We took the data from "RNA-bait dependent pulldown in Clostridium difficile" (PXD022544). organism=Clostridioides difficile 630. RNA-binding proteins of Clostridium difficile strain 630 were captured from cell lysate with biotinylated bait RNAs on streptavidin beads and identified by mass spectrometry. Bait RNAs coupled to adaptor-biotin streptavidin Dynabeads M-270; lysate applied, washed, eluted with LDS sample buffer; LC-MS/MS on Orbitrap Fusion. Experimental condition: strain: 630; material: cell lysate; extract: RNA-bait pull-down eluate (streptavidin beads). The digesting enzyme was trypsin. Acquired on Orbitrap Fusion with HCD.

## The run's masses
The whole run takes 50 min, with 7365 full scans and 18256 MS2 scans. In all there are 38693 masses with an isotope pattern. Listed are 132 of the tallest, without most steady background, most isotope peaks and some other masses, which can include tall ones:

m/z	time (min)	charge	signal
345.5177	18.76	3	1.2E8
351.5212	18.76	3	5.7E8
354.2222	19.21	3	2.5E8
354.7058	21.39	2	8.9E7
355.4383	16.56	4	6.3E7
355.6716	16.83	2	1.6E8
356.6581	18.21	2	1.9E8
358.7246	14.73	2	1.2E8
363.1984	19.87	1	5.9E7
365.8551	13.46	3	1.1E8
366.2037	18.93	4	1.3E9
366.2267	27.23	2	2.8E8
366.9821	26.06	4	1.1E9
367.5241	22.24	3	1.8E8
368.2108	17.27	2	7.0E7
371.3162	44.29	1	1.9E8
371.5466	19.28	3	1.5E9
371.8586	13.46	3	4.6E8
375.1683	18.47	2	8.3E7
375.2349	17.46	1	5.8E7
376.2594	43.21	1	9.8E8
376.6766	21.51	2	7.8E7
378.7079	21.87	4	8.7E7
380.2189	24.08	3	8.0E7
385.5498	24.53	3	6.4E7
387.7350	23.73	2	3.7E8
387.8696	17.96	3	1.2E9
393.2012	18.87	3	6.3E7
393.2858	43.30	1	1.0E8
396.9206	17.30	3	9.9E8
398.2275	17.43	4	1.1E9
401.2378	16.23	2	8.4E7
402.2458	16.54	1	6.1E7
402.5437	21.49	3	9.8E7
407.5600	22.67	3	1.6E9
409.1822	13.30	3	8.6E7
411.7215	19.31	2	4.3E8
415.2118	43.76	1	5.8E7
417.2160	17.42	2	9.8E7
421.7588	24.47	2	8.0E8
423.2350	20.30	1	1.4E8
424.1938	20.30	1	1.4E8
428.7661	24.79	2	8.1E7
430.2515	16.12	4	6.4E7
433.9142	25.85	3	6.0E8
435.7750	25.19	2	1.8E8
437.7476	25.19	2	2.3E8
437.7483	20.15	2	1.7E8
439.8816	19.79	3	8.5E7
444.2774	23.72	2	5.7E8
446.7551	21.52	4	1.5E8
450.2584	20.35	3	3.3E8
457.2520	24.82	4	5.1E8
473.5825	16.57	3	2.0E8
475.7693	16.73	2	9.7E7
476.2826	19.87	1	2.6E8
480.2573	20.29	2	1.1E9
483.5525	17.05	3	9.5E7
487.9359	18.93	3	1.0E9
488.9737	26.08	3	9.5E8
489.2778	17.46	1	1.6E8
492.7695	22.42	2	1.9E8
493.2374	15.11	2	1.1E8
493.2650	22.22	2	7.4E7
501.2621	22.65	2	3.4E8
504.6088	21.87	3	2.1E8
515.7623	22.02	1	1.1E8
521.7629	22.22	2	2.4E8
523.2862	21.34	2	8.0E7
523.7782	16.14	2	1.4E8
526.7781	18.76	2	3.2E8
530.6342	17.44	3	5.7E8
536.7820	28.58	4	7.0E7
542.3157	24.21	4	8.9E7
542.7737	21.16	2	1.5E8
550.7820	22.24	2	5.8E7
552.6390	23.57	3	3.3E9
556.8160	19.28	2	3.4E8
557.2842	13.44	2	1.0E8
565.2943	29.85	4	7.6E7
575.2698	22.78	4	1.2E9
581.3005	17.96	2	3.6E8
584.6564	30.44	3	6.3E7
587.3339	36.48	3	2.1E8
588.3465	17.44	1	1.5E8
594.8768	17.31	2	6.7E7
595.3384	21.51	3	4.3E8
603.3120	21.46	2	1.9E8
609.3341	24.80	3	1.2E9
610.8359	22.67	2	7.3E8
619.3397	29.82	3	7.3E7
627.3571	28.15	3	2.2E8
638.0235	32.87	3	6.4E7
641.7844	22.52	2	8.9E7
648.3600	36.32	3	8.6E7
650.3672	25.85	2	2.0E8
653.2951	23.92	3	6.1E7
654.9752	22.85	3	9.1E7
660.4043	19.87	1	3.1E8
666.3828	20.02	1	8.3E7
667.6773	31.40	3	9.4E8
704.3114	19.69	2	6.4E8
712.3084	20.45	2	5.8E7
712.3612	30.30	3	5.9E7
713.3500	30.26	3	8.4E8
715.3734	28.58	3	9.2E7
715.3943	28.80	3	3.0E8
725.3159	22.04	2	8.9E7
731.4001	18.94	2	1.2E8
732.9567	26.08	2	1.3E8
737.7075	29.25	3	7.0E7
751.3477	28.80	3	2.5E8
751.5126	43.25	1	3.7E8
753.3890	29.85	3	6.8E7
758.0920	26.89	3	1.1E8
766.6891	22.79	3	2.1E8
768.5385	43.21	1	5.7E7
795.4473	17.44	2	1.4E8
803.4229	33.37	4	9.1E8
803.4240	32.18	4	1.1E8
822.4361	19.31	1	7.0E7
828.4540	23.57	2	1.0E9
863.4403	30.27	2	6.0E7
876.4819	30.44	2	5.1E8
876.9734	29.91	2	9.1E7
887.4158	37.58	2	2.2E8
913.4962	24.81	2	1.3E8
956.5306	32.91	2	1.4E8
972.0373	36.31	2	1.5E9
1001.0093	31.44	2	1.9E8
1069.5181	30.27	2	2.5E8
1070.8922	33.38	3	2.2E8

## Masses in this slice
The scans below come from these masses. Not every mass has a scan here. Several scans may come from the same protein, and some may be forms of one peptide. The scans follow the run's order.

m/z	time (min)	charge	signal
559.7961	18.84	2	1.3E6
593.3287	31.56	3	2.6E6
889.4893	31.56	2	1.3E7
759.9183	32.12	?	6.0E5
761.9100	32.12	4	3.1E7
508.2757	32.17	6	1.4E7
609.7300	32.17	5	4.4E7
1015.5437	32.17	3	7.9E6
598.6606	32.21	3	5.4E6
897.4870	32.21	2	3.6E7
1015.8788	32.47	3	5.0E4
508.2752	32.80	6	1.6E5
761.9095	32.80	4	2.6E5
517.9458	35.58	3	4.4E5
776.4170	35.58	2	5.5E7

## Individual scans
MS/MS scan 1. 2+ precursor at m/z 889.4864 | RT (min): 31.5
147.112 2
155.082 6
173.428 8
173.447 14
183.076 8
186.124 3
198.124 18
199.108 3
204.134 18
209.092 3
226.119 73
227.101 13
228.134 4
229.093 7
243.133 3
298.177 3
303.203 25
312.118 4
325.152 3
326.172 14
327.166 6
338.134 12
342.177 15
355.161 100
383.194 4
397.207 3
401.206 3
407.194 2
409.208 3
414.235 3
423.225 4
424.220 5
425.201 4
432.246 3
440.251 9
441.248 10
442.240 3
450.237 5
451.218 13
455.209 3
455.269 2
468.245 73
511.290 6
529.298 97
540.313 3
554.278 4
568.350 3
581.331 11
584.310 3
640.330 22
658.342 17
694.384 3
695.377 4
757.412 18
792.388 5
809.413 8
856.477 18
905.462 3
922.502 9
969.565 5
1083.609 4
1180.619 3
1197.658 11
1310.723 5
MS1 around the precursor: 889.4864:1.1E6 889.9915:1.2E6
Sequences that fit:
1) (+26.02)-AQELINNIVVEPEVGK, highly likely, 85%
2) none of these, less likely, 15%
Peak labels: 147.112 (y1); 186.124 (y2-18); 198.124 (a2); 199.108 (EP-28 internal); 204.134 (y2); 209.092 (b2-17); 226.119 (b2); 227.101 (EP internal); 228.134 (IN internal); 229.093 (NN internal); 243.133 (EL internal); 303.203 (y3); 326.172 (VEP internal); 327.166 (a3); 338.134 (b3-17); 342.177 (INN internal); 355.161 (b3); 383.194 (PEVG internal); 414.235 (y4-18); 432.246 (y4); 440.251 (a4); 441.248 (NNIV internal); 450.237 (b4-18); 451.218 (b4-17); 468.245 (b4); 511.290 (y5-18); 529.298 (y5); 581.331 (b5); 640.330 (y6-18); 658.342 (y6); 695.377 (b6); 757.412 (y7); 792.388 (b7-17); 809.413 (b7); 856.477 (y8); 905.462 (b8-17); 922.502 (b8); 969.565 (y9); 1083.609 (y10); 1180.619 (y11-17); 1197.658 (y11); 1310.723 (y12)

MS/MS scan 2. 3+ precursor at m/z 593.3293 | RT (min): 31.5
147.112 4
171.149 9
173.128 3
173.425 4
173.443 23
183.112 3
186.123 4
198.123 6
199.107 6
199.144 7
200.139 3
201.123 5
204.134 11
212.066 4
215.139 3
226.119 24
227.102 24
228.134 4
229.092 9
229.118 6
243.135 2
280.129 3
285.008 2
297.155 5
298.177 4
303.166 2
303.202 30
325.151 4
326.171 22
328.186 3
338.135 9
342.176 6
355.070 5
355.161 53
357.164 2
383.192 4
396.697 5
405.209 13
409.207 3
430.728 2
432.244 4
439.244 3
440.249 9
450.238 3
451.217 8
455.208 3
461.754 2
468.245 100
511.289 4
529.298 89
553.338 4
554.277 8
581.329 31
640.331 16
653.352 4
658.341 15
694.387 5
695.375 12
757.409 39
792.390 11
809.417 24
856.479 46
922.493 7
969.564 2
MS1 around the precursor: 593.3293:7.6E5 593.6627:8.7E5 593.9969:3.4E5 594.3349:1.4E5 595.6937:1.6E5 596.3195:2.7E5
The same neutral mass as scan 1, at another charge and at about the same time. Recurring here: scan 1's y2, y3, y4, y5, y6, y7, y8 and y9.
Sequences that fit:
1) (+26.02)-AQELINNIVVEPEVGK, highly likely, 90%
Peak labels: 147.112 (y1); 171.149 (VV-28 internal); 186.123 (y2-18); 198.123 (a2); 199.107 (EP-28 internal); 199.144 (VV internal); 200.139 (IN-28 internal); 201.123 (VE-28 internal); 204.134 (y2); 215.139 (EL-28 internal); 226.119 (b2); 227.102 (EP internal); 228.134 (IN internal); 229.092 (NN internal); 229.118 (VE internal); 243.135 (EL internal); 303.202 (y3); 326.171 (VEP internal); 328.186 (VVE internal); 338.135 (b3-17); 342.176 (INN internal); 355.161 (b3); 383.192 (PEVG internal); 432.244 (y4); 440.249 (a4); 450.238 (b4-18); 451.217 (b4-17); 468.245 (b4); 511.289 (y5-18); 529.298 (y5); 553.338 (a5); 581.329 (b5); 640.331 (y6-18); 658.341 (y6); 695.375 (b6); 757.409 (y7); 792.390 (b7-17); 809.417 (b7); 856.479 (y8); 922.493 (b8); 969.564 (y9)

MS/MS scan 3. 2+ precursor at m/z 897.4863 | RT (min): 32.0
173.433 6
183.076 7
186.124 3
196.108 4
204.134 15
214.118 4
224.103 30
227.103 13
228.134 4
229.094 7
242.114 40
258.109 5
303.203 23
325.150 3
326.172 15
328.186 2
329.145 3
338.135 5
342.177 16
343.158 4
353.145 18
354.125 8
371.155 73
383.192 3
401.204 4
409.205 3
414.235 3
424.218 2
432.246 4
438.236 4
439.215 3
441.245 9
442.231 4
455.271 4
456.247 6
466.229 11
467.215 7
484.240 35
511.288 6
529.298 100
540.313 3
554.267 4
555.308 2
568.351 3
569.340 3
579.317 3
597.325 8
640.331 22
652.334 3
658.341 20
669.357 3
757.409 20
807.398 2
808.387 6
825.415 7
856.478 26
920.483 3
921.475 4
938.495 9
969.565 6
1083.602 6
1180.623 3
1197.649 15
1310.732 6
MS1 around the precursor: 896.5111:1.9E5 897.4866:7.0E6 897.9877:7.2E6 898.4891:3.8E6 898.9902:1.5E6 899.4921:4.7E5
Sequences that fit:
1) (+42.01)-AQELINNIVVEPEVGK, about even, 40%
2) none of these, about even, 60%
Peak labels: 186.124 (y2-18); 204.134 (y2); 214.118 (a2); 224.103 (b2-18); 227.103 (EP internal); 228.134 (IN internal); 229.094 (NN internal); 242.114 (b2); 258.109 (QE internal); 303.203 (y3); 326.172 (VEP internal); 328.186 (VVE internal); 342.177 (INN internal); 343.158 (a3); 353.145 (b3-18); 371.155 (b3); 383.192 (PEVG internal); 414.235 (y4-18); 432.246 (y4); 441.245 (NNIV internal); 456.247 (a4); 466.229 (b4-18); 467.215 (b4-17); 484.240 (b4); 511.288 (y5-18); 529.298 (y5); 579.317 (b5-18); 597.325 (b5); 640.331 (y6-18); 658.341 (y6); 757.409 (y7); 807.398 (b7-18); 808.387 (b7-17); 825.415 (b7); 856.478 (y8); 920.483 (b8-18); 921.475 (b8-17); 938.495 (b8); 969.565 (y9); 1083.602 (y10); 1180.623 (y11-17); 1197.649 (y11); 1310.732 (y12)

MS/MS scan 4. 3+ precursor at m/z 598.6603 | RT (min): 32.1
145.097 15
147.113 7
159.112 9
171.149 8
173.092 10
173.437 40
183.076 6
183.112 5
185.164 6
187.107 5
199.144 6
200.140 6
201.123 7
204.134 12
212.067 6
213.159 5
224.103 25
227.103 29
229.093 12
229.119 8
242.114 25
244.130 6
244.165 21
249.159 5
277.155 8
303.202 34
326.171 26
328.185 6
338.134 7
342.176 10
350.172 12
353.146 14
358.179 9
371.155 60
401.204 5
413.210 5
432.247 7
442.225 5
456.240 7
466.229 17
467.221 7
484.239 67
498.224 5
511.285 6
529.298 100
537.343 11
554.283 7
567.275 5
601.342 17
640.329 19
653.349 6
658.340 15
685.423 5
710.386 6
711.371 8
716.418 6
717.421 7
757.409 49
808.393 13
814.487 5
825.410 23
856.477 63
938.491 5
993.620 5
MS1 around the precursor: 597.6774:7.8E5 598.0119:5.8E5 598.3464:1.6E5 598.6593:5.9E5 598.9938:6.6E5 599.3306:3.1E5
Against scan 2, the neutral mass is about 15.99 Da heavier. Recurring here: scan 2's y1, y2, y3, y4, y5, y6, y7 and y8. Moved by the same mass: that scan's b2 to 242.114, b3 to 371.155, b4 to 484.239, b6 to 711.371, b7 to 825.410.
Sequences that fit:
1) (+42.01)-AQELINNIVVEPEVGK, more likely than not, 80%
2) none of these, less likely, 20%
Peak labels: 147.113 (y1); 171.149 (VV-28 internal); 185.164 (IV-28 internal); 187.107 (y2-17); 199.144 (VV internal); 201.123 (VE-28 internal); 204.134 (y2); 213.159 (IV internal); 224.103 (b2-18); 227.103 (EP internal); 229.093 (NN internal); 229.119 (VE internal); 242.114 (b2); 303.202 (y3); 326.171 (VEP internal); 328.185 (VVE internal); 342.176 (INN internal); 353.146 (b3-18); 371.155 (b3); 432.247 (y4); 466.229 (b4-18); 484.239 (b4); 511.285 (y5-18); 529.298 (y5); 640.329 (y6-18); 658.340 (y6); 711.371 (b6); 757.409 (y7); 825.410 (b7); 856.477 (y8); 938.491 (b8)

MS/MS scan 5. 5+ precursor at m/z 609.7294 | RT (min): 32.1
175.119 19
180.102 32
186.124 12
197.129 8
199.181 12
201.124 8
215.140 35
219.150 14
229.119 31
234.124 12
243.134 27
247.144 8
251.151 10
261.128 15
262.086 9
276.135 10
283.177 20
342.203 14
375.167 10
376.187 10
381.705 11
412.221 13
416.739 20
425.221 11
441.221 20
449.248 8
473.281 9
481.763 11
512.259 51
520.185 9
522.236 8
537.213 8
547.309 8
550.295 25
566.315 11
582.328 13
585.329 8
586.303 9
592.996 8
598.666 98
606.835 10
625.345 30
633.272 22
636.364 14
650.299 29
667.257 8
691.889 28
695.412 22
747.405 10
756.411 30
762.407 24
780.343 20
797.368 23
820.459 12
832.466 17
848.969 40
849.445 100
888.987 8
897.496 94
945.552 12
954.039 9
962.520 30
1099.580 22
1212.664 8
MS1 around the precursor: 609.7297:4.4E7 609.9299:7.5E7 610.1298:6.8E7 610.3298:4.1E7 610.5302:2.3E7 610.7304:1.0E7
Sequences that fit:
1) IM(+15.99)NFGAFVEILPGKEGLLHISHIAHER, almost certain, 99%
Peak labels: 175.119 (y1); 186.124 (GK internal); 197.129 (b2-64); 201.124 (IS internal); 215.140 (EI-28 internal); 219.150 (FV-28 internal); 229.119 (VE internal); 243.134 (EI internal); 247.144 (FV internal); 251.151 (LH internal); 261.128 (b2); 262.086 (M(+15.99)N internal); 276.135 (FGA internal); 283.177 (PGK internal); 342.203 (VEI internal); 375.167 (b3); 376.187 (FVE internal); 381.705 (y6^2); 412.221 (PGKE internal); 425.221 (y7^2); 441.221 (y3); 481.763 (y8^2); 512.259 (y4); 522.236 (b4); 547.309 (y14^3); 550.295 (y9^2); 566.315 (y15^3); 582.328 (PGKEGL internal); 586.303 (b6-64); 598.666 (y16^3); 606.835 (y10^2); 625.345 (y5); 633.272 (b6-17); 636.364 (y17^3); 650.299 (b6); 691.889 (y12^2); 747.405 (y13-18^2); 756.411 (y13^2); 762.407 (y6); 780.343 (b7-17); 797.368 (b7); 820.459 (y14^2); 848.969 (y15^2); 888.987 (y16-17^2); 897.496 (y16^2); 954.039 (y17^2); 962.520 (y8); 1099.580 (y9); 1212.664 (y10)

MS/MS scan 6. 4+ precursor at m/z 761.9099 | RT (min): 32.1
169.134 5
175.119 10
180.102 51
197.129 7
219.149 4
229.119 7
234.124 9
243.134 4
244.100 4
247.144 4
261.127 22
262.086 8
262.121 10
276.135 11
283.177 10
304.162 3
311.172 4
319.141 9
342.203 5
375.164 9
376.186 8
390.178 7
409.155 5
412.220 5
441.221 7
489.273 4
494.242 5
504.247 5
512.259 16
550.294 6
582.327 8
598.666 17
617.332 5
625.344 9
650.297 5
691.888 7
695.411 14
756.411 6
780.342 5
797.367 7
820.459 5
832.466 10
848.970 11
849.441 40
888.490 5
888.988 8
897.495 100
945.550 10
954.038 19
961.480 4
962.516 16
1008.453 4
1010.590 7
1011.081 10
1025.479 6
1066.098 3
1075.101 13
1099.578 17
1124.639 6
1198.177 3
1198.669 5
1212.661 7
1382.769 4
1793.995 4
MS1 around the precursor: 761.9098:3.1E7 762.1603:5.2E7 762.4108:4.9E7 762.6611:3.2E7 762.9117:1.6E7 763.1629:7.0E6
Same neutral mass as scan 5, at another charge and at about the same time. The peaks in common include that scan's y10, y12^2, y13^2, y14^2, y15^2, y16^2, y16^3 and y17^2.
Sequences that fit:
1) IM(+15.99)NFGAFVEILPGKEGLLHISHIAHER, almost certain, 99%
Peak labels: 175.119 (y1); 197.129 (b2-64); 219.149 (FV-28 internal); 229.119 (VE internal); 234.124 (NF-28 internal); 243.134 (EI internal); 247.144 (FV internal); 261.127 (b2); 262.086 (M(+15.99)N internal); 262.121 (NF internal); 276.135 (FGA internal); 283.177 (PGK internal); 304.162 (y2); 311.172 (b3-64); 319.141 (NFG internal); 342.203 (VEI internal); 376.186 (FVE internal); 390.178 (NFGA internal); 409.155 (M(+15.99)NF internal); 412.220 (PGKE internal); 441.221 (y3); 489.273 (FVEI internal); 512.259 (y4); 550.294 (y9^2); 582.327 (PGKEGL internal); 598.666 (y16^3); 625.344 (y5); 650.297 (b6); 691.888 (y12^2); 756.411 (y13^2); 780.342 (b7-17); 797.367 (b7); 820.459 (y14^2); 848.970 (y15^2); 849.441 (y7); 888.490 (y16-18^2); 888.988 (y16-17^2); 897.495 (y16^2); 954.038 (y17^2); 961.480 (b9-64); 962.516 (y8); 1008.453 (b9-17); 1025.479 (b9); 1066.098 (y19-18^2); 1075.101 (y19^2); 1099.578 (y9); 1124.639 (y20^2); 1198.177 (y21^2); 1198.669 (y21^2+i); 1212.661 (y10); 1382.769 (y12); 1793.995 (y16)

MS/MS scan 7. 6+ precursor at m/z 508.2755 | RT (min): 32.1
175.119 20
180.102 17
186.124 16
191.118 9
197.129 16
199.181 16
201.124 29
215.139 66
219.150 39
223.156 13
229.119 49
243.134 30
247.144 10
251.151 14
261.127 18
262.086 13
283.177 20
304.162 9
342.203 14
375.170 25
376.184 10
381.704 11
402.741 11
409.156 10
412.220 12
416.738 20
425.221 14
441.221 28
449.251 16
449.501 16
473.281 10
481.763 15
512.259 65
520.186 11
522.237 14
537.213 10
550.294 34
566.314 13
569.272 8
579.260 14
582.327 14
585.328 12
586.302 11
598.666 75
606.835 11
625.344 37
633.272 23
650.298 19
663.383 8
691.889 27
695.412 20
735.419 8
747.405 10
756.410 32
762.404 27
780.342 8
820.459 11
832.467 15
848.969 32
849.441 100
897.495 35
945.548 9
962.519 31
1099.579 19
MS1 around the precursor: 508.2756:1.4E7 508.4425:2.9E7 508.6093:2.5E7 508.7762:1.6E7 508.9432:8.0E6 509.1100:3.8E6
Same neutral mass as scan 6, at another charge and at about the same time. The peaks in common include scan 6's y9, y9^2, y12^2, y13^2, y14^2, y15^2, y16^2 and y16^3.
Sequences that fit:
1) IM(+15.99)NFGAFVEILPGKEGLLHISHIAHER, almost certain, 99%
Peak labels: 175.119 (y1); 186.124 (GK internal); 197.129 (b2-64); 201.124 (IS internal); 215.139 (EI-28 internal); 219.150 (FV-28 internal); 223.156 (LH-28 internal); 229.119 (VE internal); 243.134 (EI internal); 247.144 (FV internal); 251.151 (LH internal); 261.127 (b2); 262.086 (M(+15.99)N internal); 283.177 (PGK internal); 304.162 (y2); 342.203 (VEI internal); 375.170 (b3); 381.704 (y6^2); 409.156 (M(+15.99)NF internal); 412.220 (PGKE internal); 425.221 (y7^2); 441.221 (y3); 481.763 (y8^2); 512.259 (y4); 522.237 (b4); 550.294 (y9^2); 566.314 (y15^3); 579.260 (b5); 582.327 (PGKEGL internal); 586.302 (b6-64); 598.666 (y16^3); 606.835 (y10^2); 625.344 (y5); 633.272 (b6-17); 650.298 (b6); 663.383 (y11^2); 691.889 (y12^2); 747.405 (y13-18^2); 756.410 (y13^2); 762.404 (y6); 780.342 (b7-17); 820.459 (y14^2); 848.969 (y15^2); 849.441 (y7); 897.495 (y16^2); 962.519 (y8); 1099.579 (y9)

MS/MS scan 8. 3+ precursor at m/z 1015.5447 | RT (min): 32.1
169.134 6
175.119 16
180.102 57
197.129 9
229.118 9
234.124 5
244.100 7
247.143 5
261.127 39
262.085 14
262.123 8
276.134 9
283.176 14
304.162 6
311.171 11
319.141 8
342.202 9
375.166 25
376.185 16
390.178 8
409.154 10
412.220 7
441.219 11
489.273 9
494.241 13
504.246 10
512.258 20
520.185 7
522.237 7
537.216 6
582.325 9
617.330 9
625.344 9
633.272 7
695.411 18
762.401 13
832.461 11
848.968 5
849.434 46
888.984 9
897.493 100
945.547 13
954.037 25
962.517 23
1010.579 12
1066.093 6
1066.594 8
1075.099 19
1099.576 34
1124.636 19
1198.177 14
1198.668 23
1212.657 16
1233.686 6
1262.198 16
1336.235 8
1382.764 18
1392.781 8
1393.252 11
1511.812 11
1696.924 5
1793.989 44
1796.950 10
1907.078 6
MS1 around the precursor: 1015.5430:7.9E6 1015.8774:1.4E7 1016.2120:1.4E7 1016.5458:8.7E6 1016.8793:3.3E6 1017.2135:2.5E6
Same neutral mass as scan 5, at another charge and at about the same time. Recurring here: that scan's y5, y6, y8, y9, y10, y15^2, y16^2 and y17^2.
Sequences that fit:
1) IM(+15.99)NFGAFVEILPGKEGLLHISHIAHER, almost certain, 99%
Peak labels: 175.119 (y1); 197.129 (b2-64); 229.118 (VE internal); 247.143 (FV internal); 261.127 (b2); 262.085 (M(+15.99)N internal); 276.134 (FGA internal); 283.176 (PGK internal); 304.162 (y2); 311.171 (b3-64); 319.141 (NFG internal); 342.202 (VEI internal); 375.166 (b3); 376.185 (FVE internal); 390.178 (NFGA internal); 409.154 (M(+15.99)NF internal); 412.220 (PGKE internal); 441.219 (y3); 489.273 (FVEI internal); 494.241 (a4); 512.258 (y4); 522.237 (b4); 582.325 (PGKEGL internal); 625.344 (y5); 633.272 (b6-17); 762.401 (y6); 848.968 (y15^2); 849.434 (y7); 888.984 (y16-17^2); 897.493 (y16^2); 954.037 (y17^2); 962.517 (y8); 1010.579 (y18^2); 1066.093 (y19-18^2); 1066.594 (y19-17^2); 1075.099 (y19^2); 1099.576 (y9); 1124.636 (y20^2); 1198.177 (y21^2); 1198.668 (y21^2+i); 1212.657 (y10); 1233.686 (y22^2); 1262.198 (y23^2); 1382.764 (y12); 1511.812 (y13); 1696.924 (y15); 1793.989 (y16); 1907.078 (y17)

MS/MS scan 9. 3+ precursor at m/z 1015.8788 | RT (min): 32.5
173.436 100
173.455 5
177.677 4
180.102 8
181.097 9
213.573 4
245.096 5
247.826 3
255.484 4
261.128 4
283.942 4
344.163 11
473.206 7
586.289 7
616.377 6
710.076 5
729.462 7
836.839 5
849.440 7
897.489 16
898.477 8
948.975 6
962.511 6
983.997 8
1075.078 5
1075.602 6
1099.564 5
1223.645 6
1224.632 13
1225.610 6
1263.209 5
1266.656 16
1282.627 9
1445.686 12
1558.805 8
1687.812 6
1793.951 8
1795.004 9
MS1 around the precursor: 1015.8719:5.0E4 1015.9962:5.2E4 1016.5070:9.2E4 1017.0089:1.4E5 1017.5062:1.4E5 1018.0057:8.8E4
Sequences that fit:
1) IM(+15.99)NFGAFVEILPGKEGLLHISHIAHER at M+1, about even, 60%
2) none of these, about even, 40%
Peak labels: 261.128 (b2); 849.440 (y7); 897.489 (y16^2); 962.511 (y8); 1075.078 (y19^2); 1099.564 (y9); 1793.951 (y16)

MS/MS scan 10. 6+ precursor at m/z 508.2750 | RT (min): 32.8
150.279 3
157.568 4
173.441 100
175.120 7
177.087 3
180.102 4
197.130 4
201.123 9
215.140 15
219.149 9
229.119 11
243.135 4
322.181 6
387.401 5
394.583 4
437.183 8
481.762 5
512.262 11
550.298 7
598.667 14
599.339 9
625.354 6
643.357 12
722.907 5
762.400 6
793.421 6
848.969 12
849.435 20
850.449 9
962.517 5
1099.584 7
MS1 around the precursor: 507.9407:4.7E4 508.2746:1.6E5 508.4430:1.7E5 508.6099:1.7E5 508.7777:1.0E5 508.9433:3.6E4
Same precursor as scan 7. The peaks in common include that scan's y6, y7, y8, y8^2, y9, y9^2, y15^2 and y16^3.
Sequences that fit:
1) IM(+15.99)NFGAFVEILPGKEGLLHISHIAHER, highly likely, 90%
Peak labels: 175.120 (y1); 197.130 (b2-64); 481.762 (y8^2); 512.262 (y4); 550.298 (y9^2); 598.667 (y16^3); 625.354 (y5); 762.400 (y6); 848.969 (y15^2); 849.435 (y7); 962.517 (y8); 1099.584 (y9)

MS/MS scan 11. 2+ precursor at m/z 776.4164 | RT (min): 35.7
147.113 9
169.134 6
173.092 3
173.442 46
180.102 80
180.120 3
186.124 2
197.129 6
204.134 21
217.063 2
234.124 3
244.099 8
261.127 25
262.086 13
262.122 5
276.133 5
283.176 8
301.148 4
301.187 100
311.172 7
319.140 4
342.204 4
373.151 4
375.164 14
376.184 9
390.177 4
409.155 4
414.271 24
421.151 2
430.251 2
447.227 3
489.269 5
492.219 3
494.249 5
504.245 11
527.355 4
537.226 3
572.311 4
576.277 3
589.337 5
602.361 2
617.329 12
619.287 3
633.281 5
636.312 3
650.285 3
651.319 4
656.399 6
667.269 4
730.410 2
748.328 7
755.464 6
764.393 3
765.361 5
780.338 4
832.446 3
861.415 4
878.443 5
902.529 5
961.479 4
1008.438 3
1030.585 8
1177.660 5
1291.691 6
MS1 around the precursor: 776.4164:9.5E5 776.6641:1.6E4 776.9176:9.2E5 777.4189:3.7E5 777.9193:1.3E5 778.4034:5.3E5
Against scan 7, the neutral mass is about 1492.79 Da lighter. Recurring here: that scan's b2, b3 and b6.
Sequences that fit:
1) IM(+15.99)NFGAFVEILPGK, almost certain, 99%
Peak labels: 147.113 (y1); 186.124 (y2-18); 197.129 (b2-64); 204.134 (y2); 261.127 (b2); 262.086 (M(+15.99)N internal); 276.133 (FGA internal); 283.176 (y3-18); 301.187 (y3); 311.172 (b3-64); 319.140 (NFG internal); 342.204 (VEI internal); 375.164 (b3); 376.184 (FVE internal); 390.177 (NFGA internal); 409.155 (M(+15.99)NF internal); 414.271 (y4); 447.227 (AFVE internal); 489.269 (FVEI internal); 527.355 (y5); 589.337 (y11^2); 650.285 (b6); 656.399 (y6); 755.464 (y7); 780.338 (b7-17); 902.529 (y8); 961.479 (b9-64); 1008.438 (b9-17); 1030.585 (y10); 1177.660 (y11); 1291.691 (y12)

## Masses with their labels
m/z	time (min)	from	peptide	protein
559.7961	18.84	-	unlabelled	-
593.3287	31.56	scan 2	(+26.02)-AQELINNIVVEPEVGK	pnp
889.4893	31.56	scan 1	(+26.02)-AQELINNIVVEPEVGK	pnp
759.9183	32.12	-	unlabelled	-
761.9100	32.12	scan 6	IM(+15.99)NFGAFVEILPGKEGLLHISHIAHER	pnp
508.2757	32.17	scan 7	IM(+15.99)NFGAFVEILPGKEGLLHISHIAHER	pnp
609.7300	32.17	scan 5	IM(+15.99)NFGAFVEILPGKEGLLHISHIAHER	pnp
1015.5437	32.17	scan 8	IM(+15.99)NFGAFVEILPGKEGLLHISHIAHER	pnp
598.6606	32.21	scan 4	(+42.01)-AQELINNIVVEPEVGK (uncertain)	pnp, if the peptide is right
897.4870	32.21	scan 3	(+42.01)-AQELINNIVVEPEVGK (only a guess)	pnp, if the peptide is right
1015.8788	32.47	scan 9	IM(+15.99)NFGAFVEILPGKEGLLHISHIAHER at M+1 (uncertain)	pnp, if the peptide is right
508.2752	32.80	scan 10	IM(+15.99)NFGAFVEILPGKEGLLHISHIAHER	pnp
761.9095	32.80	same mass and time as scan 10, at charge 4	IM(+15.99)NFGAFVEILPGKEGLLHISHIAHER	pnp
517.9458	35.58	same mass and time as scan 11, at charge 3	IM(+15.99)NFGAFVEILPGK	pnp
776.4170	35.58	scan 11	IM(+15.99)NFGAFVEILPGK	pnp

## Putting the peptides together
- Scans 1, 2, 5, 6, 7, 8, 10 and 11: 3 peptides of Polyribonucleotide nucleotidyltransferase (pnp, Q18BI4). These scans cover residues 610-625 and 634-660 of its 703 residues. Scans 3, 4 and 9 may belong here too.